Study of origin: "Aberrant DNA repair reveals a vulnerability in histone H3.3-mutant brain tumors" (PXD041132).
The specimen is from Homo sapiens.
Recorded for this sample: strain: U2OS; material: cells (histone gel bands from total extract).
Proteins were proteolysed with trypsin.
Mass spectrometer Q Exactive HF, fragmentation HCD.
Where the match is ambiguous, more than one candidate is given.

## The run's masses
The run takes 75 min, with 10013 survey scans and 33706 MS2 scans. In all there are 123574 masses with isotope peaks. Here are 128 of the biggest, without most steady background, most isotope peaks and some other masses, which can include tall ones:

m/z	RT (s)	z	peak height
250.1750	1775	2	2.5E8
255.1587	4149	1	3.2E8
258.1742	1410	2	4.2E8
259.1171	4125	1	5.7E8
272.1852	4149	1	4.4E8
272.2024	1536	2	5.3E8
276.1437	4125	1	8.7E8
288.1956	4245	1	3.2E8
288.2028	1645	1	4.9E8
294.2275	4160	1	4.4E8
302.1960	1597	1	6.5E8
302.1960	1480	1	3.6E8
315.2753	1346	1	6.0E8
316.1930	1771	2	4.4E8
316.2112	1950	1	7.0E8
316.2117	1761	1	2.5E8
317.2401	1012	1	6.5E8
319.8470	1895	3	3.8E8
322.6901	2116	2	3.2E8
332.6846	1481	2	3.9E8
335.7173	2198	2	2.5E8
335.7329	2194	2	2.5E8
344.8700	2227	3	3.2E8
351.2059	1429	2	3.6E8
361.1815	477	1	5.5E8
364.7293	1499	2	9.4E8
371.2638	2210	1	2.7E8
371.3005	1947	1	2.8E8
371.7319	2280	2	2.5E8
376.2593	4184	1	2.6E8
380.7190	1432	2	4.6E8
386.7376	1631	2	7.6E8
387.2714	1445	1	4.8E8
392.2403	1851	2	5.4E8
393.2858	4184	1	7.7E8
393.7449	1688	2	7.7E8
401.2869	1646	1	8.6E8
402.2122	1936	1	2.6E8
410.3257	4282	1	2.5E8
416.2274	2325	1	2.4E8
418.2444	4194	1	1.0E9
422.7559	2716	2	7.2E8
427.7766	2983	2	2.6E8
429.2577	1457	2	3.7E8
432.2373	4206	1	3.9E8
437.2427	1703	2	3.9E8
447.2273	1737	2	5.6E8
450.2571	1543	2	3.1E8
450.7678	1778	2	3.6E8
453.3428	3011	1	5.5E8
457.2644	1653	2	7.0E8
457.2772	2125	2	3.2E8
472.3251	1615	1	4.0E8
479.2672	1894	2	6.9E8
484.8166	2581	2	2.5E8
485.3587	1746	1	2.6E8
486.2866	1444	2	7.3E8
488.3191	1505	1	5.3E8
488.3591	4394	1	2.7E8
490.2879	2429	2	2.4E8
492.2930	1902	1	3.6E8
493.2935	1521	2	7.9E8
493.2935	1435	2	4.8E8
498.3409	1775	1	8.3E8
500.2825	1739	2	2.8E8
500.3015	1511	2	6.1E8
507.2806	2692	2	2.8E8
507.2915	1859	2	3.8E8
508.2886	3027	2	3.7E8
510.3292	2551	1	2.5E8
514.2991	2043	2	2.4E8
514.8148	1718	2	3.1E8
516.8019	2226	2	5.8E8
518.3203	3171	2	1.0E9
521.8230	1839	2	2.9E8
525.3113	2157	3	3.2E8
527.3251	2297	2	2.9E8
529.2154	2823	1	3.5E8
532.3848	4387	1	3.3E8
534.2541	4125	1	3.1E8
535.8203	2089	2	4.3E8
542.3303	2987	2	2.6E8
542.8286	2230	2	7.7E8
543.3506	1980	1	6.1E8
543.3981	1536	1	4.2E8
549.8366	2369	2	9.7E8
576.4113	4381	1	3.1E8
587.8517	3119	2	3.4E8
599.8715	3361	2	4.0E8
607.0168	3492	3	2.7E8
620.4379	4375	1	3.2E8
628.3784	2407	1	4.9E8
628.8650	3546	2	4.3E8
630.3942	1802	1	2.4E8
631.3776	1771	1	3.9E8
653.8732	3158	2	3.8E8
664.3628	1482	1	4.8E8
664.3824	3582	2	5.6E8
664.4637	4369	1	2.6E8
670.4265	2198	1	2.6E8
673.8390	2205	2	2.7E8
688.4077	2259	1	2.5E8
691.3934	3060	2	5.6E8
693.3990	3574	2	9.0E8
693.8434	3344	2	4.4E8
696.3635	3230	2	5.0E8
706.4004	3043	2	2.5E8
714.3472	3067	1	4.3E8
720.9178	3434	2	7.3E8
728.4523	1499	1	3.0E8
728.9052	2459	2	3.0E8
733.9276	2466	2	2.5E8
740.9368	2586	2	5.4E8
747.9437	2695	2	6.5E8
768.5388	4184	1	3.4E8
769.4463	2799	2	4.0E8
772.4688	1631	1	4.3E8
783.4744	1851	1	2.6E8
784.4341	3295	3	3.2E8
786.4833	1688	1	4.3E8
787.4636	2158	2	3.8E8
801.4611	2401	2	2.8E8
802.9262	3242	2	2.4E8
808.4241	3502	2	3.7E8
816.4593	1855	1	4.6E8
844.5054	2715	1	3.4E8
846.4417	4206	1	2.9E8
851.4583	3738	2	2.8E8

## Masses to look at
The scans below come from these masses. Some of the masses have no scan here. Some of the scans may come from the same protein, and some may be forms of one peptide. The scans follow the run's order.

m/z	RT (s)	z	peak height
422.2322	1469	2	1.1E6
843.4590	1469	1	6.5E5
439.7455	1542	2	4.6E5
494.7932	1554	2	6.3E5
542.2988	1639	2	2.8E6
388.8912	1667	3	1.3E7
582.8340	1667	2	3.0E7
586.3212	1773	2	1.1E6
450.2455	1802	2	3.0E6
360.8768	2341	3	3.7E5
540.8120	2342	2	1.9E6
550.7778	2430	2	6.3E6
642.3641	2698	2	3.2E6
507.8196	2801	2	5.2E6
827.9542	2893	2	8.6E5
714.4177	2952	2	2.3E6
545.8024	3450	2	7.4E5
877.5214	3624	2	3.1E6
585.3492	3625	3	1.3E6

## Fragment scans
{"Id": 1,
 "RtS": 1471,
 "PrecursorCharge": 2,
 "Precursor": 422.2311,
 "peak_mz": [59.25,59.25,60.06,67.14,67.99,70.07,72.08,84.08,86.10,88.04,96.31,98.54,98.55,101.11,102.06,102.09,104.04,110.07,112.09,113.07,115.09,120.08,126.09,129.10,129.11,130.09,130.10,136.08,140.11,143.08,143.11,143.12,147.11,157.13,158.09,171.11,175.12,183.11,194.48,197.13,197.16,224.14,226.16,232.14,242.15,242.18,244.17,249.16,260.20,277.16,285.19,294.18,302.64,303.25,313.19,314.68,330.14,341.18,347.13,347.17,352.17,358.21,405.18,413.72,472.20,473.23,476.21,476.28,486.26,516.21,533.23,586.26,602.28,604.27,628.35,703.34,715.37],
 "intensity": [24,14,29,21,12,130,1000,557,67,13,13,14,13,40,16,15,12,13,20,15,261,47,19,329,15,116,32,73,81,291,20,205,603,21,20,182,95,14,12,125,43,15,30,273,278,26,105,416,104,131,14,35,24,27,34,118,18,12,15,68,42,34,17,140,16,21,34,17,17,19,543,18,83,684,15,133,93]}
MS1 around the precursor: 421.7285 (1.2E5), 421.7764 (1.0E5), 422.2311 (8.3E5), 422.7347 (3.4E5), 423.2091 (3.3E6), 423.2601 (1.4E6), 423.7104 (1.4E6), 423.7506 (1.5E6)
Likeliest peptide: KLEDNPK (prob. 0.99)
Ions assigned: P immonium (70.07) | K-NH3 immonium (84.08) | L/I immonium (86.10) | D immonium (88.04) | a1 (101.11) | E immonium (102.06) | y1-H2O (129.10) | y1-NH3 (130.09) | y1 (147.11) | y2-H2O (226.16) | y2 (244.17) | y3-NH3 (341.18) | y3 (358.21) | precursor-NH3++ (413.72) | y4 (473.23) | b4 (486.26) | y5 (602.28) | y6 (715.37)
Likely co-fragmented peptide: AAVAGEDGR, 2+, precursor 423.21. Ions: b2 (143.08) | y1 (175.12) | y2 (232.14) | b3 (242.15) | b4 (313.19) | y3 (347.17) | y4 (476.21) | y5 (533.23) | y6 (604.27) | y7 (703.34)

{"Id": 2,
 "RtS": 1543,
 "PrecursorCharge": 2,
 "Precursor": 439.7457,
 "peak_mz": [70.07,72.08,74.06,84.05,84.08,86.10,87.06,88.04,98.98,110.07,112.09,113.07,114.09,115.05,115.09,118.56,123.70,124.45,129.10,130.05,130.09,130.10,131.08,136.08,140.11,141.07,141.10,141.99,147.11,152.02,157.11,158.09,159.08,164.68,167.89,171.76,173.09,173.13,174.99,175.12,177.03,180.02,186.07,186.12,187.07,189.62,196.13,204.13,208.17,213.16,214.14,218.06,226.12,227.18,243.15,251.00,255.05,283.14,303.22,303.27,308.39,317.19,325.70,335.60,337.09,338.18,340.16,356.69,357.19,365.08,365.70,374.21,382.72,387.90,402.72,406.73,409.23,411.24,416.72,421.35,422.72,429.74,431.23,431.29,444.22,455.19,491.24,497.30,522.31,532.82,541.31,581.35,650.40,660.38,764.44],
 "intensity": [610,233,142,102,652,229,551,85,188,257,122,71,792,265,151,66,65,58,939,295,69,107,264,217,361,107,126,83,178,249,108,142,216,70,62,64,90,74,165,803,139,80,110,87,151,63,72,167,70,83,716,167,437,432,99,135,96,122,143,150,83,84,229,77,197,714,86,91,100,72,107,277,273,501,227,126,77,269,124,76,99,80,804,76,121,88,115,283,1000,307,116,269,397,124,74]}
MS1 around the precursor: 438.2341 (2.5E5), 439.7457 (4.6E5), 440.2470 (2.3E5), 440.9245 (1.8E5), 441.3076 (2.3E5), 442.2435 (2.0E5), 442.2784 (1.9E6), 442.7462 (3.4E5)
Likeliest peptide: GGNKK(+56.03)YR (prob. 0.90)
Ions assigned: K-NH3 immonium (84.08) | a2 (87.06) | R-NH3 immonium (112.09) | b2 (115.05) | Y immonium (136.08) | y1-H2O (157.11) | y1-NH3 (158.09) | y1 (175.12) | y4-NH3++ (317.19) | y4++ (325.70) | y2 (338.18) | b4-NH3 (340.16) | b4 (357.19) | y5-NH3++ (374.21) | y5++ (382.72) | y6-NH3++ (402.72) | y6++ (411.24) | precursor-NH3++ (431.23) | y3 (522.31) | b5 (541.31) | y4 (650.40) | y5 (764.44)

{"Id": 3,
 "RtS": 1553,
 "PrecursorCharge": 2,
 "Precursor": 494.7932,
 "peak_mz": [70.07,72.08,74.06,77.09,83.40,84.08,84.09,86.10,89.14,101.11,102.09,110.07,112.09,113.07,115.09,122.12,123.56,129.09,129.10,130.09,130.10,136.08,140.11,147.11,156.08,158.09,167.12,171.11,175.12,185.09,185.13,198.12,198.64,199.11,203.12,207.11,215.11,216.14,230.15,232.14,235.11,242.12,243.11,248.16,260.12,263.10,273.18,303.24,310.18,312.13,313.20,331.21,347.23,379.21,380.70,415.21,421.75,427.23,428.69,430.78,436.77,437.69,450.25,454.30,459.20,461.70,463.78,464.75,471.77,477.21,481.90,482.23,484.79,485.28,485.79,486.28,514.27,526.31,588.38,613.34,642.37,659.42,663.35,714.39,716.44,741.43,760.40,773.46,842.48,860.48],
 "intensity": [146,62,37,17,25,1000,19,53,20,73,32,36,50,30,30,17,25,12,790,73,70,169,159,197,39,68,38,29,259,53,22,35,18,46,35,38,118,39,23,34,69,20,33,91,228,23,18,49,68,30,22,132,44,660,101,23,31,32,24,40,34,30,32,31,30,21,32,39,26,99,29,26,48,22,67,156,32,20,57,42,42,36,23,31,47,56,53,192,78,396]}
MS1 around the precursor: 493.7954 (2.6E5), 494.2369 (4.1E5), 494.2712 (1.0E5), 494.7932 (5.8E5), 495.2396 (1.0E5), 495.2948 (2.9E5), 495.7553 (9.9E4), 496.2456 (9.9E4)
Likeliest peptide: KSGGAGK(+56.03)VTK (prob. 0.85)
Ions assigned: V immonium (72.08) | T immonium (74.06) | K-NH3 immonium (84.08) | a1 (101.11) | y1-H2O (129.10) | y1-NH3 (130.09) | y1 (147.11) | b2-H2O (198.12) | b2-NH3 (199.11) | b2 (216.14) | y2-H2O (230.15) | int GGAG (243.11) | y2 (248.16) | y3 (347.23) | b9++ (421.75) | precursor-H2O++ (485.79) | precursor-NH3++ (486.28) | y5 (588.38) | y6-NH3 (642.37) | y6 (659.42) | y7 (716.44) | b8 (741.43) | y8 (773.46) | b9 (842.48) | y9 (860.48)

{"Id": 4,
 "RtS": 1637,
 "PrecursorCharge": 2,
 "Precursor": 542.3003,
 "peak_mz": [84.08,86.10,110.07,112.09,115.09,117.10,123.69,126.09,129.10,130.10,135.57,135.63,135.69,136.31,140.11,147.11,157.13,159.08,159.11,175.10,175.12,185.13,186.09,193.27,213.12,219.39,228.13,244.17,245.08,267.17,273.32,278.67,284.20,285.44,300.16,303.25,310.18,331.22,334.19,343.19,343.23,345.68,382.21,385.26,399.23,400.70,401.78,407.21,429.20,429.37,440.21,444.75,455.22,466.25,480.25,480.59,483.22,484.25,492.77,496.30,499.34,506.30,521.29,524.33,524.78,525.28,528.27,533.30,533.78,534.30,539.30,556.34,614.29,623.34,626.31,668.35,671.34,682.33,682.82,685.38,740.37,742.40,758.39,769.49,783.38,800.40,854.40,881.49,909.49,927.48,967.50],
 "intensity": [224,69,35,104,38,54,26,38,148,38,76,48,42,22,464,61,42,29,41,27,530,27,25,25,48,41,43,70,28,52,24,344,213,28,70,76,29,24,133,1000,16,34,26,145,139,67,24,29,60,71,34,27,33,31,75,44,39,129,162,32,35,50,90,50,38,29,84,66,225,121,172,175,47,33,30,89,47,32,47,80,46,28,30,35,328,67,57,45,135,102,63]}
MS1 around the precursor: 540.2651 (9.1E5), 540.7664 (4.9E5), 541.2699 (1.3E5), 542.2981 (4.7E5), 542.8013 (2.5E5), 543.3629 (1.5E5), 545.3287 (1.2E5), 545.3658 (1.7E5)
Likeliest peptide: VK(+56.03)DEPQRR (prob. 0.90)
Ions assigned: R-NH3 immonium (112.09) | y1 (175.12) | int DE (245.08) | b2-NH3 (267.17) | y4++ (278.67) | b2 (284.20) | int K(+56.03)D (300.16) | y2 (331.22) | y5-H2O++ (334.19) | y5++ (343.19) | b3 (399.23) | y6++ (400.70) | int K(+56.03)DE (429.20) | y7-NH3++ (484.25) | y7++ (492.77) | b4 (528.27) | precursor-H2O++ (533.30) | precursor-NH3++ (533.78) | y4-NH3 (539.30) | y4 (556.34) | y5-NH3 (668.35) | y5 (685.38) | y6-NH3 (783.38) | y6 (800.40) | a7 (881.49) | b7 (909.49) | y7-NH3 (967.50)

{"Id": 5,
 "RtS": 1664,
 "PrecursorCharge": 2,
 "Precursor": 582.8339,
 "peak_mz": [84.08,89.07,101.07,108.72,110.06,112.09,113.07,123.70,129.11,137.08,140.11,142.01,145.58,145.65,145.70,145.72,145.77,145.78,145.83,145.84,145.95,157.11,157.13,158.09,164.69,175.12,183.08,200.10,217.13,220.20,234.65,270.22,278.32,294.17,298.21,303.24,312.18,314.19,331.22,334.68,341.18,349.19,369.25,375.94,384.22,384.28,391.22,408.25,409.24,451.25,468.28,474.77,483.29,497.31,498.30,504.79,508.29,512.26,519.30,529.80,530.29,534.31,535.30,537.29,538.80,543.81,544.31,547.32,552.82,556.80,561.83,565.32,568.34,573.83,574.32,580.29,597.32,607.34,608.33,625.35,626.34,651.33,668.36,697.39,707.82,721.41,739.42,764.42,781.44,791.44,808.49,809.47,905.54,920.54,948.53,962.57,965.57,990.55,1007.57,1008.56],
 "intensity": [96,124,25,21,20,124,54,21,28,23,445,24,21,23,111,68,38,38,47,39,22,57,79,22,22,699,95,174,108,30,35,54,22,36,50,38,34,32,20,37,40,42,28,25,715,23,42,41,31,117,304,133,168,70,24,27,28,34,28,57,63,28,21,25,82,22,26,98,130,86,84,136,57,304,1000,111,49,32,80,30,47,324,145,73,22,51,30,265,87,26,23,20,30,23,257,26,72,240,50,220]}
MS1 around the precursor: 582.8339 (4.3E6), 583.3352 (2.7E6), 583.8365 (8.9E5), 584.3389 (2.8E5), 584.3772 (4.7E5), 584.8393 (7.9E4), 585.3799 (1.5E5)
Likeliest peptide: AQK(+56.03)IAEHRR (prob. 0.90)
Ions assigned: R-NH3 immonium (112.09) | R immonium (129.11) | y1-H2O (157.11) | y1-NH3 (158.09) | y1 (175.12) | b2-NH3 (183.08) | b2 (200.10) | int K(+56.03)I-CO (270.22) | int HR (294.17) | int K(+56.03)I (298.21) | y2-NH3 (314.19) | y2 (331.22) | y5++ (334.68) | int K(+56.03)IA (369.25) | b3 (384.22) | y6++ (391.22) | y3-NH3 (451.25) | y3 (468.28) | y7-NH3++ (474.77) | y7++ (483.29) | b4 (497.31) | y8-NH3++ (538.80) | y8++ (547.32) | b5 (568.34) | precursor-H2O++ (573.83) | precursor-NH3++ (574.32) | y4-NH3 (580.29) | y4 (597.32) | y5-NH3 (651.33) | y5 (668.36) | b6 (697.39) | y6-NH3 (764.42) | y6 (781.44) | y7-NH3 (948.53) | y7 (965.57) | b8 (990.55)

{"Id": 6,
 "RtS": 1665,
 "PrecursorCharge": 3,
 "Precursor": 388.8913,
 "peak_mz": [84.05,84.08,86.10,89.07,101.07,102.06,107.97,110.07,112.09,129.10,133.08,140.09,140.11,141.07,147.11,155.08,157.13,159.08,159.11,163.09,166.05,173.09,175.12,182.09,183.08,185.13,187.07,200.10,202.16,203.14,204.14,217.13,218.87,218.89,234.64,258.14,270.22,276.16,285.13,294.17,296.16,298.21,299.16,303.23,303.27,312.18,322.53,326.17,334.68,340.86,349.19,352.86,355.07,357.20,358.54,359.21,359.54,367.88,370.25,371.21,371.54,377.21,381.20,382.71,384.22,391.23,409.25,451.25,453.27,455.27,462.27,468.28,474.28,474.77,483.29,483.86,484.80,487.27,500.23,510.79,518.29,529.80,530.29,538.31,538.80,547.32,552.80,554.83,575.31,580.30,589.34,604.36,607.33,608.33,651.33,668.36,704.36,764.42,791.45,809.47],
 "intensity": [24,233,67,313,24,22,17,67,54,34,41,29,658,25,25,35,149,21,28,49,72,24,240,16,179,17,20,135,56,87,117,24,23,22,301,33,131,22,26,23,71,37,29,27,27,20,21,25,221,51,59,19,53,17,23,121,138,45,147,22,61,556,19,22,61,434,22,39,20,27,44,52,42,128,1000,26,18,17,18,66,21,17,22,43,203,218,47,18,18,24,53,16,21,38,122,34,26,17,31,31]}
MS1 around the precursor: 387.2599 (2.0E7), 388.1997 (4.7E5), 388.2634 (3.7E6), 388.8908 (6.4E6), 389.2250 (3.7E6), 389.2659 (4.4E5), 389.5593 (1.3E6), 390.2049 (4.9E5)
Same neutral mass as scan 5, in a different charge state and at about the same time. Recurring here: scan 5's b3, y1, y3, y5, y5++, y6++, y7++ and y8++.
Likeliest peptide: AQK(+56.03)IAEHRR (prob. 0.90)
Ions assigned: E-H2O immonium (84.05) | L/I immonium (86.10) | Q immonium (101.07) | E immonium (102.06) | H immonium (110.07) | R-NH3 immonium (112.09) | int IA-CO (157.13) | y1 (175.12) | b2-H2O (182.09) | b2-NH3 (183.08) | int IA (185.13) | b2 (200.10) | y3++ (234.64) | int K(+56.03)I-CO (270.22) | int HR (294.17) | int K(+56.03)I (298.21) | y4++ (299.16) | y7+++ (322.53) | y5-NH3++ (326.17) | y5++ (334.68) | y6-NH3++ (382.71) | b3 (384.22) | y6++ (391.23) | y3-NH3 (451.25) | y3 (468.28) | y7-H2O++ (474.28) | y7-NH3++ (474.77) | y7++ (483.29) | b8-NH3++ (487.27) | y8-H2O++ (538.31) | y8-NH3++ (538.80) | y8++ (547.32) | y4-NH3 (580.30) | y5-NH3 (651.33) | y5 (668.36) | y6-NH3 (764.42)

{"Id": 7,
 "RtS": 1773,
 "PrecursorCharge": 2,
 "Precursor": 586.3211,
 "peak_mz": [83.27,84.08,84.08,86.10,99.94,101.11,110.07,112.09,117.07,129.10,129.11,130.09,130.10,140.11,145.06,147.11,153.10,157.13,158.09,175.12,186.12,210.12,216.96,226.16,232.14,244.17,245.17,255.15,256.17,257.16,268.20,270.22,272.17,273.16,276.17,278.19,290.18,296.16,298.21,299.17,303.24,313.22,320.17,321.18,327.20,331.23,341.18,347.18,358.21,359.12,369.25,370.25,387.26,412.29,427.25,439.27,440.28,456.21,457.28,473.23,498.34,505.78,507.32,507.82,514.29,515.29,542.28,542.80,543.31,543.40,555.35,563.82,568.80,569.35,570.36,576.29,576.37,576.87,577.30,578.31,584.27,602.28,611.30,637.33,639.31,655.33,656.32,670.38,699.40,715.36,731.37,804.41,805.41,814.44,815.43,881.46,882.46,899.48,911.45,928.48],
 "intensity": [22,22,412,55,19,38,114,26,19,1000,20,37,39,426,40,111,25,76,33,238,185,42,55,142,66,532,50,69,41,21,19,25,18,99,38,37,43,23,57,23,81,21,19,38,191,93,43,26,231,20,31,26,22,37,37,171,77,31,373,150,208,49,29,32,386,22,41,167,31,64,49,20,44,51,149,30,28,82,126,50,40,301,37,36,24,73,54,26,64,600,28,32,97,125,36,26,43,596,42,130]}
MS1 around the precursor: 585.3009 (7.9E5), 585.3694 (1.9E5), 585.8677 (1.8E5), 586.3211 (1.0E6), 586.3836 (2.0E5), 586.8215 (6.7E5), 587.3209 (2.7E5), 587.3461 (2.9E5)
Against scan 1, the neutral mass is about 328.18 Da heavier. Shared peaks include scan 1's y1, y2, y3, y4, y5 and y6. Moved by the same mass: scan 1's b4 to 814.44 (b7 here).
Likeliest peptide: SGKK(+56.03)LEDNPK (prob. 0.90)
Ions assigned: K-NH3 immonium (84.08) | L/I immonium (86.10) | K immonium (101.11) | a2 (117.07) | y1-H2O (129.10) | y1-NH3 (130.09) | b2 (145.06) | y1 (147.11) | int GK (186.12) | y2-H2O (226.16) | y2 (244.17) | b3-H2O (255.15) | int K(+56.03)L-CO (270.22) | b3 (273.16) | int K(+56.03)L (298.21) | int KK(+56.03) (313.22) | y3-NH3 (341.18) | y3 (358.21) | int EDN (359.12) | int GKK(+56.03) (370.25) | int K(+56.03)LE (427.25) | b4-H2O (439.27) | y4-NH3 (456.21) | b4 (457.28) | y4 (473.23) | y8-NH3++ (505.78) | y8++ (514.29) | int K(+56.03)LED (542.28) | y9++ (542.80) | int KK(+56.03)LE (555.35) | b5 (570.36) | y5-H2O (584.27) | y5 (602.28) | b6 (699.40) | y6 (715.36) | b7 (814.44) | y7-NH3 (882.46) | y7 (899.48) | b8-NH3 (911.45) | b8 (928.48)

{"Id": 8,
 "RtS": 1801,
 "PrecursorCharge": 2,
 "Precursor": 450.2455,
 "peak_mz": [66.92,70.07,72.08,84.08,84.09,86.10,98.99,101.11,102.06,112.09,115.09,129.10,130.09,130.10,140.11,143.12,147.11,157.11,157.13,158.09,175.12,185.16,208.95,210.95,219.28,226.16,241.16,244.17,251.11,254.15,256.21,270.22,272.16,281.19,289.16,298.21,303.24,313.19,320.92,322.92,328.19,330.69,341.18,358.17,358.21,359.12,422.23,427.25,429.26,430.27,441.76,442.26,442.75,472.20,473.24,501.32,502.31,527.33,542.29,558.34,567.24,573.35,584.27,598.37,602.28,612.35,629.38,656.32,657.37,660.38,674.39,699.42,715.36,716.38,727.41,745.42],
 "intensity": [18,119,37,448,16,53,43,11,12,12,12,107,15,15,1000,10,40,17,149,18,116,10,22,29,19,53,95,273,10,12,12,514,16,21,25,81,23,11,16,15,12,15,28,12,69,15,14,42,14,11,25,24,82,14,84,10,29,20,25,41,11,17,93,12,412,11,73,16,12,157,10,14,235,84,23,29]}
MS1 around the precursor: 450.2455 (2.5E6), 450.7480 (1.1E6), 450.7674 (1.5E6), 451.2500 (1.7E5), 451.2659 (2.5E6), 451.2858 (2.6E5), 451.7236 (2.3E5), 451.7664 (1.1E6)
Compared with scan 1, this peptide measures about 56.03 Da heavier. Shared peaks include that scan's y1, y2, y3, y4, y5 and y6. Moved by the same mass: scan 1's b4 to 542.29.
Likeliest peptide: K(+56.03)LEDNPK (prob. 0.90)
Ions assigned: P immonium (70.07) | K-NH3 immonium (84.08) | L/I immonium (86.10) | K immonium (101.11) | E immonium (102.06) | y1-H2O (129.10) | y1-NH3 (130.09) | y1 (147.11) | a1 (157.13) | y2-H2O (226.16) | y2 (244.17) | a2 (270.22) | b2-NH3 (281.19) | b2 (298.21) | y3-NH3 (341.18) | y3 (358.21) | int EDN (359.12) | b3 (427.25) | int LEDN (472.20) | y4 (473.24) | b4 (542.29) | y5-H2O (584.27) | y5 (602.28) | b5 (656.32) | y6 (715.36)

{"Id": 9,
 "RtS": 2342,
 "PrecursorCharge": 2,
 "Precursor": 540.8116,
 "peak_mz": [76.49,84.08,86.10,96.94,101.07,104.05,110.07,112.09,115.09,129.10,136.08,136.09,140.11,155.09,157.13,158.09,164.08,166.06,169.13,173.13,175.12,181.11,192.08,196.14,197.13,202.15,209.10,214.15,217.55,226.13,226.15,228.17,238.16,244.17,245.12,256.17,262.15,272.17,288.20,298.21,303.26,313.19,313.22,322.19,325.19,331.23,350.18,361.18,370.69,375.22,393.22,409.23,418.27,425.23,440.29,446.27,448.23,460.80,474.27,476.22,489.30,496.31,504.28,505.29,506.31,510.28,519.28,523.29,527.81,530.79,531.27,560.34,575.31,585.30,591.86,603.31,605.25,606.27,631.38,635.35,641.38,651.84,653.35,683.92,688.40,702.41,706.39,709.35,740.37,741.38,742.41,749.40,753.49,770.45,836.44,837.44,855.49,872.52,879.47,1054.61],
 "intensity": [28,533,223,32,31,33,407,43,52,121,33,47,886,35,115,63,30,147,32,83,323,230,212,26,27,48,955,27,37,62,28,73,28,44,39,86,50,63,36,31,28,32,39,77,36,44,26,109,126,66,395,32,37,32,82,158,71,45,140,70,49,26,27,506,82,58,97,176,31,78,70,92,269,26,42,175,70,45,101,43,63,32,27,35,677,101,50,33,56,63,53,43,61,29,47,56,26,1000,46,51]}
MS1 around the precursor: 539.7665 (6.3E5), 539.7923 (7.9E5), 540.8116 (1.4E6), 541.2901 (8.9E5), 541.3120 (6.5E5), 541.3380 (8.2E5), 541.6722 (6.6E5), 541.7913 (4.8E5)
Likeliest peptide: AHK(+56.03)LEAISR (prob. 0.90)
Ions assigned: L/I immonium (86.10) | H immonium (110.07) | R-NH3 immonium (112.09) | y1-NH3 (158.09) | y1 (175.12) | a2 (181.11) | b2 (209.10) | y2-NH3 (245.12) | y2 (262.15) | int K(+56.03)L (298.21) | int HK(+56.03) (322.19) | b3-H2O (375.22) | b3 (393.22) | y4 (446.27) | y8++ (505.29) | b4 (506.31) | y5 (575.31) | b5 (635.35) | y6 (688.40) | b6 (706.39) | y7-NH3 (855.49) | y7 (872.52)

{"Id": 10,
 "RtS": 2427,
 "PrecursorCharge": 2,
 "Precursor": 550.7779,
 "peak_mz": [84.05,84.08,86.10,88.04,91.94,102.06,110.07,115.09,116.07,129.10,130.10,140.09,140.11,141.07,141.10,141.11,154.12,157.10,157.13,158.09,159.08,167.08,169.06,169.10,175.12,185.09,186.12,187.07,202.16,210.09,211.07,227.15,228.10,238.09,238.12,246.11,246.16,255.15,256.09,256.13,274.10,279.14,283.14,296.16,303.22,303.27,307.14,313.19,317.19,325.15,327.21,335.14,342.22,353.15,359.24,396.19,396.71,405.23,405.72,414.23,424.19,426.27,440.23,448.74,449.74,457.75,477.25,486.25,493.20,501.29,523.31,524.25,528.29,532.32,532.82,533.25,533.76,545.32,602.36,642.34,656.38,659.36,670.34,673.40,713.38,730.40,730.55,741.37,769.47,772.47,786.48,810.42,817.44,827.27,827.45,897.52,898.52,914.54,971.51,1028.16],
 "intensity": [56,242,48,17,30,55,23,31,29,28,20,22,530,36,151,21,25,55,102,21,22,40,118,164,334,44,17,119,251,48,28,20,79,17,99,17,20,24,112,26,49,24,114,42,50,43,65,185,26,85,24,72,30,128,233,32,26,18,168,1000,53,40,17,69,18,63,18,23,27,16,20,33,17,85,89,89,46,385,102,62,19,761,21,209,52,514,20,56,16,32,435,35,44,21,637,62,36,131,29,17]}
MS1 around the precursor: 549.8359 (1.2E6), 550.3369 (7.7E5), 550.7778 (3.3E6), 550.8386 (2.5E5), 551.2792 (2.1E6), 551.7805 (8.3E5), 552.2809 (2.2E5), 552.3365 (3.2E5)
Likeliest peptide: EGSPANWK(+56.03)R (prob. 0.90)
Ions assigned: E-H2O immonium (84.05) | a1 (102.06) | int PA-CO (141.10) | int SP-CO (157.10) | y1-NH3 (158.09) | a2 (159.08) | int SP-H2O (167.08) | b2-H2O (169.06) | int PA (169.10) | y1 (175.12) | int SP (185.09) | b2 (187.07) | int SPA-H2O (238.12) | a3 (246.11) | b3-H2O (256.09) | int SPA (256.13) | b3 (274.10) | int PAN (283.14) | y2-NH3 (342.22) | b4-H2O (353.15) | y2 (359.24) | y6-NH3++ (405.72) | y6++ (414.23) | b5-H2O (424.19) | y7-H2O++ (448.74) | y7++ (457.75) | y8-H2O++ (477.25) | y3 (545.32) | y4-NH3 (642.34) | y4 (659.36) | y5-NH3 (713.38) | y5 (730.40) | y6-NH3 (810.42) | y6 (827.45) | y8 (971.51)

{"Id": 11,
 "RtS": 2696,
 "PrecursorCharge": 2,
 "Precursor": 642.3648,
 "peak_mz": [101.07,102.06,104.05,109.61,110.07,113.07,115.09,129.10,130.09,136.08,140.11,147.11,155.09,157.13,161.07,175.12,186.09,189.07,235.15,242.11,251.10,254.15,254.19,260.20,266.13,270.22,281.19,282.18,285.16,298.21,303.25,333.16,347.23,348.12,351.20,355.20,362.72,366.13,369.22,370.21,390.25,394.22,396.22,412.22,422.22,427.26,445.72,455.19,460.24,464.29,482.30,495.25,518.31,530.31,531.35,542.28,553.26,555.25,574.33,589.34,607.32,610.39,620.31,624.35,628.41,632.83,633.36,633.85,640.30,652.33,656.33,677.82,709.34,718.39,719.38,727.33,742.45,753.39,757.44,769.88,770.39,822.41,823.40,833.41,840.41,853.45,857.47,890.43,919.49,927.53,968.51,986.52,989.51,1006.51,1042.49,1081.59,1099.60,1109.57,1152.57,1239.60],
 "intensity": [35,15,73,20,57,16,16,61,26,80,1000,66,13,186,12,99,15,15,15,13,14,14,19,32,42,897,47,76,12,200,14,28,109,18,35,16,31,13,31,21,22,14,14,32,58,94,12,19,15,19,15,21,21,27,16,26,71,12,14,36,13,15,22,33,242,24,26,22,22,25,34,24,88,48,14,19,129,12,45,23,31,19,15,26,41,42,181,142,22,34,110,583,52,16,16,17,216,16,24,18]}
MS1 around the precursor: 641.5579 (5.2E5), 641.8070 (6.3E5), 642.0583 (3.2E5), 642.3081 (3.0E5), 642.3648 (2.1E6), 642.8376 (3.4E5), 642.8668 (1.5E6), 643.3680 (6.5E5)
Relative to scan 8, this peptide measures about 384.24 Da heavier. Recurring here: that scan's b2, b3, b4, b5 and y1. Shifted by that mass: scan 8's y2 to 628.41 (y5 here), y3 to 742.45 (y6 here), y4 to 857.47 (y7 here), y5 to 986.52 (y8 here), y6 to 1099.60 (y9 here).
Likeliest peptide: K(+56.03)LEDNPK(+56.03)SLK (prob. 0.90)
Ions assigned: E immonium (102.06) | y1-H2O (129.10) | y1-NH3 (130.09) | y1 (147.11) | a1 (157.13) | int PK(+56.03)-CO (254.19) | y2 (260.20) | a2 (270.22) | b2-NH3 (281.19) | int PK(+56.03) (282.18) | b2 (298.21) | y3 (347.23) | int PK(+56.03)S-H2O (351.20) | int PK(+56.03)S (369.22) | int NPK(+56.03) (396.22) | b3 (427.26) | int PK(+56.03)SL (482.30) | y4 (531.35) | b4 (542.28) | y5-H2O (610.39) | y5 (628.41) | precursor-H2O++ (633.36) | precursor-NH3++ (633.85) | b5 (656.33) | y6 (742.45) | b6 (753.39) | y7 (857.47) | b7-H2O (919.49) | y8-H2O (968.51) | y8 (986.52) | y9-H2O (1081.59) | y9 (1099.60)

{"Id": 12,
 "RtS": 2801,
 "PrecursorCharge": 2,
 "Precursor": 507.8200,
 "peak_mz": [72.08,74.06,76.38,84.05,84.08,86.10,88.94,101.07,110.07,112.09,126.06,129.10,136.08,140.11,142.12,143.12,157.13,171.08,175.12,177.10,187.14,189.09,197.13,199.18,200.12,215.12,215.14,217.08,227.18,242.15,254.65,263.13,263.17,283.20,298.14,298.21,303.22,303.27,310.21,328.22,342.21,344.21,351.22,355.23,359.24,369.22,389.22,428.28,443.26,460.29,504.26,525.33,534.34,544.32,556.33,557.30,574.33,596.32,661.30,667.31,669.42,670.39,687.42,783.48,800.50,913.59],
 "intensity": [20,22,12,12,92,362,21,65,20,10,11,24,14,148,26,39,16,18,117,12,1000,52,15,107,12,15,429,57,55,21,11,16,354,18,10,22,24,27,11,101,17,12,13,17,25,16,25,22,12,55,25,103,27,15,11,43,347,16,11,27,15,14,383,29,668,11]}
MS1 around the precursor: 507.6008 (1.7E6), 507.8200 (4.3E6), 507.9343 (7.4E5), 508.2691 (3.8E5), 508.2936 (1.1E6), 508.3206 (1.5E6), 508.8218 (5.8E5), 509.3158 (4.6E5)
Likeliest peptide: TILLNTK(+56.03)R (prob. 0.90)
Ions assigned: a1 (74.06) | L/I immonium (86.10) | R-NH3 immonium (112.09) | y1 (175.12) | a2 (187.14) | b2-H2O (197.13) | int IL-CO (199.18) | b2 (215.14) | int IL (227.18) | b3-H2O (310.21) | b3 (328.22) | y2-NH3 (342.21) | y5++ (344.21) | y2 (359.24) | y3-NH3 (443.26) | y3 (460.29) | y4-H2O (556.33) | y4-NH3 (557.30) | y4 (574.33) | y5-NH3 (670.39) | y5 (687.42) | y6-NH3 (783.48) | y6 (800.50) | y7 (913.59)

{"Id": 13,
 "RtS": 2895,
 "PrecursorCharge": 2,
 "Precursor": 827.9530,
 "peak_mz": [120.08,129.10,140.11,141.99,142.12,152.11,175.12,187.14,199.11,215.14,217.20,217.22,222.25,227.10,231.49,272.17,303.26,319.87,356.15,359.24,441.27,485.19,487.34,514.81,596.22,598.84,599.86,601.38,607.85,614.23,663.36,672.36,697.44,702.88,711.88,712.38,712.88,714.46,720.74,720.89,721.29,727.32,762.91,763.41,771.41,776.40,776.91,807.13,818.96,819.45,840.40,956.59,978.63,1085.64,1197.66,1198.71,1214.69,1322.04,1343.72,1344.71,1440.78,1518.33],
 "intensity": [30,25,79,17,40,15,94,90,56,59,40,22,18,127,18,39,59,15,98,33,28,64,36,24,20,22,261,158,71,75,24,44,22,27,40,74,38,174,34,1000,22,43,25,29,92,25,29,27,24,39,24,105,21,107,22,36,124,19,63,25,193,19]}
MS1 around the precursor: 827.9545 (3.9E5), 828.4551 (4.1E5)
Likeliest peptide: LTPEEEEILNKK(+56.03)R (prob. 0.80); else LTPEEEEILNK(+56.03)KR (prob. 0.05)
Ions assigned (best match): y1 (175.12) | a2 (187.14) | int TP (199.11) | b2 (215.14) | int PE (227.10) | int PEE (356.15) | y2 (359.24) | int PEEE (485.19) | y3 (487.34) | y9-H2O++ (598.84) | y4 (601.38) | y9++ (607.85) | int PEEEE (614.23) | y10-H2O++ (663.36) | y10++ (672.36) | y5-NH3 (697.44) | y11-H2O++ (711.88) | y11-NH3++ (712.38) | y5 (714.46) | y11++ (720.89) | int PEEEEI (727.32) | y12-NH3++ (762.91) | y12-NH3++ isotope (763.41) | y12++ (771.41) | precursor-H2O++ (818.96) | precursor-NH3++ (819.45) | y7 (956.59) | y8 (1085.64) | y9-NH3 (1197.66) | y9 (1214.69) | y10 (1343.72) | y11 (1440.78)

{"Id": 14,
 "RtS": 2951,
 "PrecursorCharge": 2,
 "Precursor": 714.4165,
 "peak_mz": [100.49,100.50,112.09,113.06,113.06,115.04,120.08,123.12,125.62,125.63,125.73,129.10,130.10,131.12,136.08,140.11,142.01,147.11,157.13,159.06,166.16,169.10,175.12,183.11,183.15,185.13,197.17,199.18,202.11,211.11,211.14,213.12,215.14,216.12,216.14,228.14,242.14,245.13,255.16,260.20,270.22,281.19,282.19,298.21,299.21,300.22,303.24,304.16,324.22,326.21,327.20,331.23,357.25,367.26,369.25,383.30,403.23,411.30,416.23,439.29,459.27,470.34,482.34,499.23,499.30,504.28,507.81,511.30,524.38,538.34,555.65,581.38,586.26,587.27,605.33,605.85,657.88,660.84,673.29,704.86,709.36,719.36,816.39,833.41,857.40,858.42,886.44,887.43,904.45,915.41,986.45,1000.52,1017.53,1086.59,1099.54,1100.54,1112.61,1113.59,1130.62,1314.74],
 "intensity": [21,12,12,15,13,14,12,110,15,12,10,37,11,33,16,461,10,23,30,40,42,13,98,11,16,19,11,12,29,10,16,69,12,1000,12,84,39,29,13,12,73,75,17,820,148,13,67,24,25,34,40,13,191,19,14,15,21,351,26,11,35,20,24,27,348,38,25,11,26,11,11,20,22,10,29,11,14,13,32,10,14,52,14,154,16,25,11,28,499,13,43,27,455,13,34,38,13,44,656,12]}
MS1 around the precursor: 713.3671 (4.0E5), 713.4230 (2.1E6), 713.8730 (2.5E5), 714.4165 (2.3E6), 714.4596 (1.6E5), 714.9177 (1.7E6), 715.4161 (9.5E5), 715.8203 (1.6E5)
Likeliest peptide: LK(+56.03)LIANNTTVER (prob. 0.90)
Ions assigned: R-NH3 immonium (112.09) | int IA-CO (157.13) | y1 (175.12) | int IA (185.13) | a2 (270.22) | b2-NH3 (281.19) | b2 (298.21) | y2 (304.16) | a3 (383.30) | y3 (403.23) | b3 (411.30) | y4 (504.28) | b4 (524.38) | y5 (605.33) | y11++ (657.88) | y6 (719.36) | y7-NH3 (816.39) | y7 (833.41) | y8-H2O (886.44) | y8-NH3 (887.43) | y8 (904.45) | y9 (1017.53) | y10-H2O (1112.61) | y10-NH3 (1113.59) | y10 (1130.62) | y11 (1314.74)

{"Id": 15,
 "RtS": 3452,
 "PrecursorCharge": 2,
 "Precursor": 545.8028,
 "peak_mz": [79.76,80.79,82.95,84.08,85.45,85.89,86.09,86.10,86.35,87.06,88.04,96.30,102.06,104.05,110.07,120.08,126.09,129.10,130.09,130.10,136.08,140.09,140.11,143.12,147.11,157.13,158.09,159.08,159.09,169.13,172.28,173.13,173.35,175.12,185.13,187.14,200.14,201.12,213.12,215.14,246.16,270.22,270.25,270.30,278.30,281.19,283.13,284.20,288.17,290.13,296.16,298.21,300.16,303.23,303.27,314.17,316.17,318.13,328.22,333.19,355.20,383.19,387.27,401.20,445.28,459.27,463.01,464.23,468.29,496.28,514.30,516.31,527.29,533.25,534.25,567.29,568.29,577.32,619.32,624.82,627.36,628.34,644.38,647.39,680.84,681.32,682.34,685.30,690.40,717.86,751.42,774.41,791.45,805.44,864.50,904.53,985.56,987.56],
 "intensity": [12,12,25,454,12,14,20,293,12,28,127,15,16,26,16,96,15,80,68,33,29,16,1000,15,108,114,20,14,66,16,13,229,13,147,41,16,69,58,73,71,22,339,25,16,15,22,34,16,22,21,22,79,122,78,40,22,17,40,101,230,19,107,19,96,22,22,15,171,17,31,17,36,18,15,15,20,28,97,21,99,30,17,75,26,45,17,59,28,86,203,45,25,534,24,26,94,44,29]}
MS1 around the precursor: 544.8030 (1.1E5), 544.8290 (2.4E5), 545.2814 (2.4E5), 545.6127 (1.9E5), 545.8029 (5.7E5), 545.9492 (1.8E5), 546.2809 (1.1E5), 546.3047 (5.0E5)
Likeliest peptide: DK(+56.03)TIIMWK (prob. 0.90)
Ions assigned: K-NH3 immonium (84.08) | L/I immonium (86.10) | a1 (88.04) | M immonium (104.05) | y1-H2O (129.10) | y1-NH3 (130.09) | y1 (147.11) | W immonium (159.09) | b2-NH3 (283.13) | b2 (300.16) | y2-NH3 (316.17) | int TII (328.22) | y2 (333.19) | b3-H2O (383.19) | b3 (401.20) | y3 (464.23) | b4-H2O (496.28) | y4 (577.32) | y5 (690.40) | y6 (791.45)

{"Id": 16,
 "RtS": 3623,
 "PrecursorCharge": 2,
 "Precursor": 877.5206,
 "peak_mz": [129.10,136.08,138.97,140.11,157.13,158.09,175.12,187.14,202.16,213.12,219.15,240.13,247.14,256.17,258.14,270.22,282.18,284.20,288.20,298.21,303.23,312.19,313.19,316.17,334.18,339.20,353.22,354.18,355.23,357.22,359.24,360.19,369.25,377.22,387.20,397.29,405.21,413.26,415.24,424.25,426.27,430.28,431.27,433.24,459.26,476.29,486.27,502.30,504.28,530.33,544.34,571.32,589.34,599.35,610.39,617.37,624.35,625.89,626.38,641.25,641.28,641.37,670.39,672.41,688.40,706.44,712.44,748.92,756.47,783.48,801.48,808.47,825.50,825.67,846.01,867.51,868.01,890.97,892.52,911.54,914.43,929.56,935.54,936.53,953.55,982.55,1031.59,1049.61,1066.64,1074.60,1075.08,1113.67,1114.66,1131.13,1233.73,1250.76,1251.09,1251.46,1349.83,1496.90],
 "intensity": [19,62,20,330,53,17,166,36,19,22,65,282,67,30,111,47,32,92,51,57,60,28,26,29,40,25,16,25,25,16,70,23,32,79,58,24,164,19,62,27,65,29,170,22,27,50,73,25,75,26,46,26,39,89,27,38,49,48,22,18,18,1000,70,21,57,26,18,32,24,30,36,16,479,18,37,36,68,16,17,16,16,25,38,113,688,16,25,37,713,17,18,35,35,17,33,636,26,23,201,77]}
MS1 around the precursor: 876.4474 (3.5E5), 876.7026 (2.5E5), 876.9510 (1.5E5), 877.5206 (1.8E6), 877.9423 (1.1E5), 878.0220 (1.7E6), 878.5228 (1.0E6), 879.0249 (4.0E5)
Likeliest peptide: ASVFVK(+56.03)LQK(+56.03)PNAAIR (prob. 0.90)
Ions assigned: y1-NH3 (158.09) | y1 (175.12) | int VF-CO (219.15) | b3-H2O (240.13) | int VF (247.14) | int AAI (256.17) | b3 (258.14) | int K(+56.03)L-CO (270.22) | int K(+56.03)P (282.18) | int VK(+56.03) (284.20) | y2 (288.20) | int K(+56.03)L (298.21) | int QK(+56.03) (313.19) | int SVF-H2O (316.17) | int SVF (334.18) | int PNAA (354.18) | y3 (359.24) | a4 (377.22) | b4-H2O (387.20) | b4 (405.21) | int K(+56.03)LQ (426.27) | y4 (430.28) | int FVK(+56.03) (431.27) | int SVFV (433.24) | a5 (476.29) | b5-H2O (486.27) | b5 (504.28) | int VFVK(+56.03) (530.33) | int K(+56.03)LQK(+56.03) (610.39) | y10-NH3++ (617.37) | y6-NH3 (624.35) | y10++ (625.89) | y6 (641.37) | b6-H2O (670.39) | b6 (688.40) | b7-H2O (783.48) | b7 (801.48) | y7-NH3 (808.47) | y7 (825.50) | b8-H2O (911.54) | b8 (929.56) | y8-NH3 (936.53) | y8 (953.55) | y9-NH3 (1049.61) | y9 (1066.64) | b9 (1113.67) | y10-NH3 (1233.73) | y10 (1250.76) | y11 (1349.83) | y12 (1496.90)

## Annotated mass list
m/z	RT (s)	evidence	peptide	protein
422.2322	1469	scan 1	KLEDNPK	EEF1A2
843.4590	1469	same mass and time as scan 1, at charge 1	KLEDNPK	EEF1A2
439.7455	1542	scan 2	GGNKK(+56.03)YR	RPS8
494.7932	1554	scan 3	KSGGAGK(+56.03)VTK	EEF1A2
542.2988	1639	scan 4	VK(+56.03)DEPQRR	HMGN2 (or a close relative)
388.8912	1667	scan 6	AQK(+56.03)IAEHRR	ST13
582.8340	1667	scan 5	AQK(+56.03)IAEHRR	ST13
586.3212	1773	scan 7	SGKK(+56.03)LEDNPK	EEF1A2
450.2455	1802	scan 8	K(+56.03)LEDNPK	EEF1A2
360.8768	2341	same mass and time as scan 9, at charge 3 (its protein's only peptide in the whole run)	AHK(+56.03)LEAISR	CCNY (rests on one peptide)
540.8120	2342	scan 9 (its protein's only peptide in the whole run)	AHK(+56.03)LEAISR	CCNY (rests on one peptide)
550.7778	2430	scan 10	EGSPANWK(+56.03)R	ACTL6A
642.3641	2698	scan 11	K(+56.03)LEDNPK(+56.03)SLK	EEF1A2
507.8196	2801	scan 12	TILLNTK(+56.03)R	IQGAP1
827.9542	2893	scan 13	LTPEEEEILNKK(+56.03)R (site uncertain)	RPS8
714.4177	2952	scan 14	LK(+56.03)LIANNTTVER	ACTL6A
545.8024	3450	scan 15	DK(+56.03)TIIMWK	RACK1
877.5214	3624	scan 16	ASVFVK(+56.03)LQK(+56.03)PNAAIR	ST13 (or a close relative)
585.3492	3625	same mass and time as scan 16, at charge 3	ASVFVK(+56.03)LQK(+56.03)PNAAIR	ST13 (or a close relative)

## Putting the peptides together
- Scans 1, 3, 7, 8 and 11: 4 peptides of Elongation factor 1-alpha 2 (EEF1A2, Q05639). These scans cover residues 383-395 and 444-453 of its 463 residues.
- Scans 2 and 13: 2 peptides of Small ribosomal subunit protein eS8 (RPS8, P62241). These scans cover residues 50-56 and 129-141 of its 208 residues.
- Scans 5, 6 and 16: 2 peptides of Hsc70-interacting protein (ST13, P50502). These scans cover residues 155-169 and 228-236 of its 369 residues. 1 of the peptides could also come from a close relative.
- Scans 10 and 14: 2 peptides of Actin-like protein 6A (ACTL6A, O96019). These scans cover residues 231-239 and 378-389 of its 429 residues.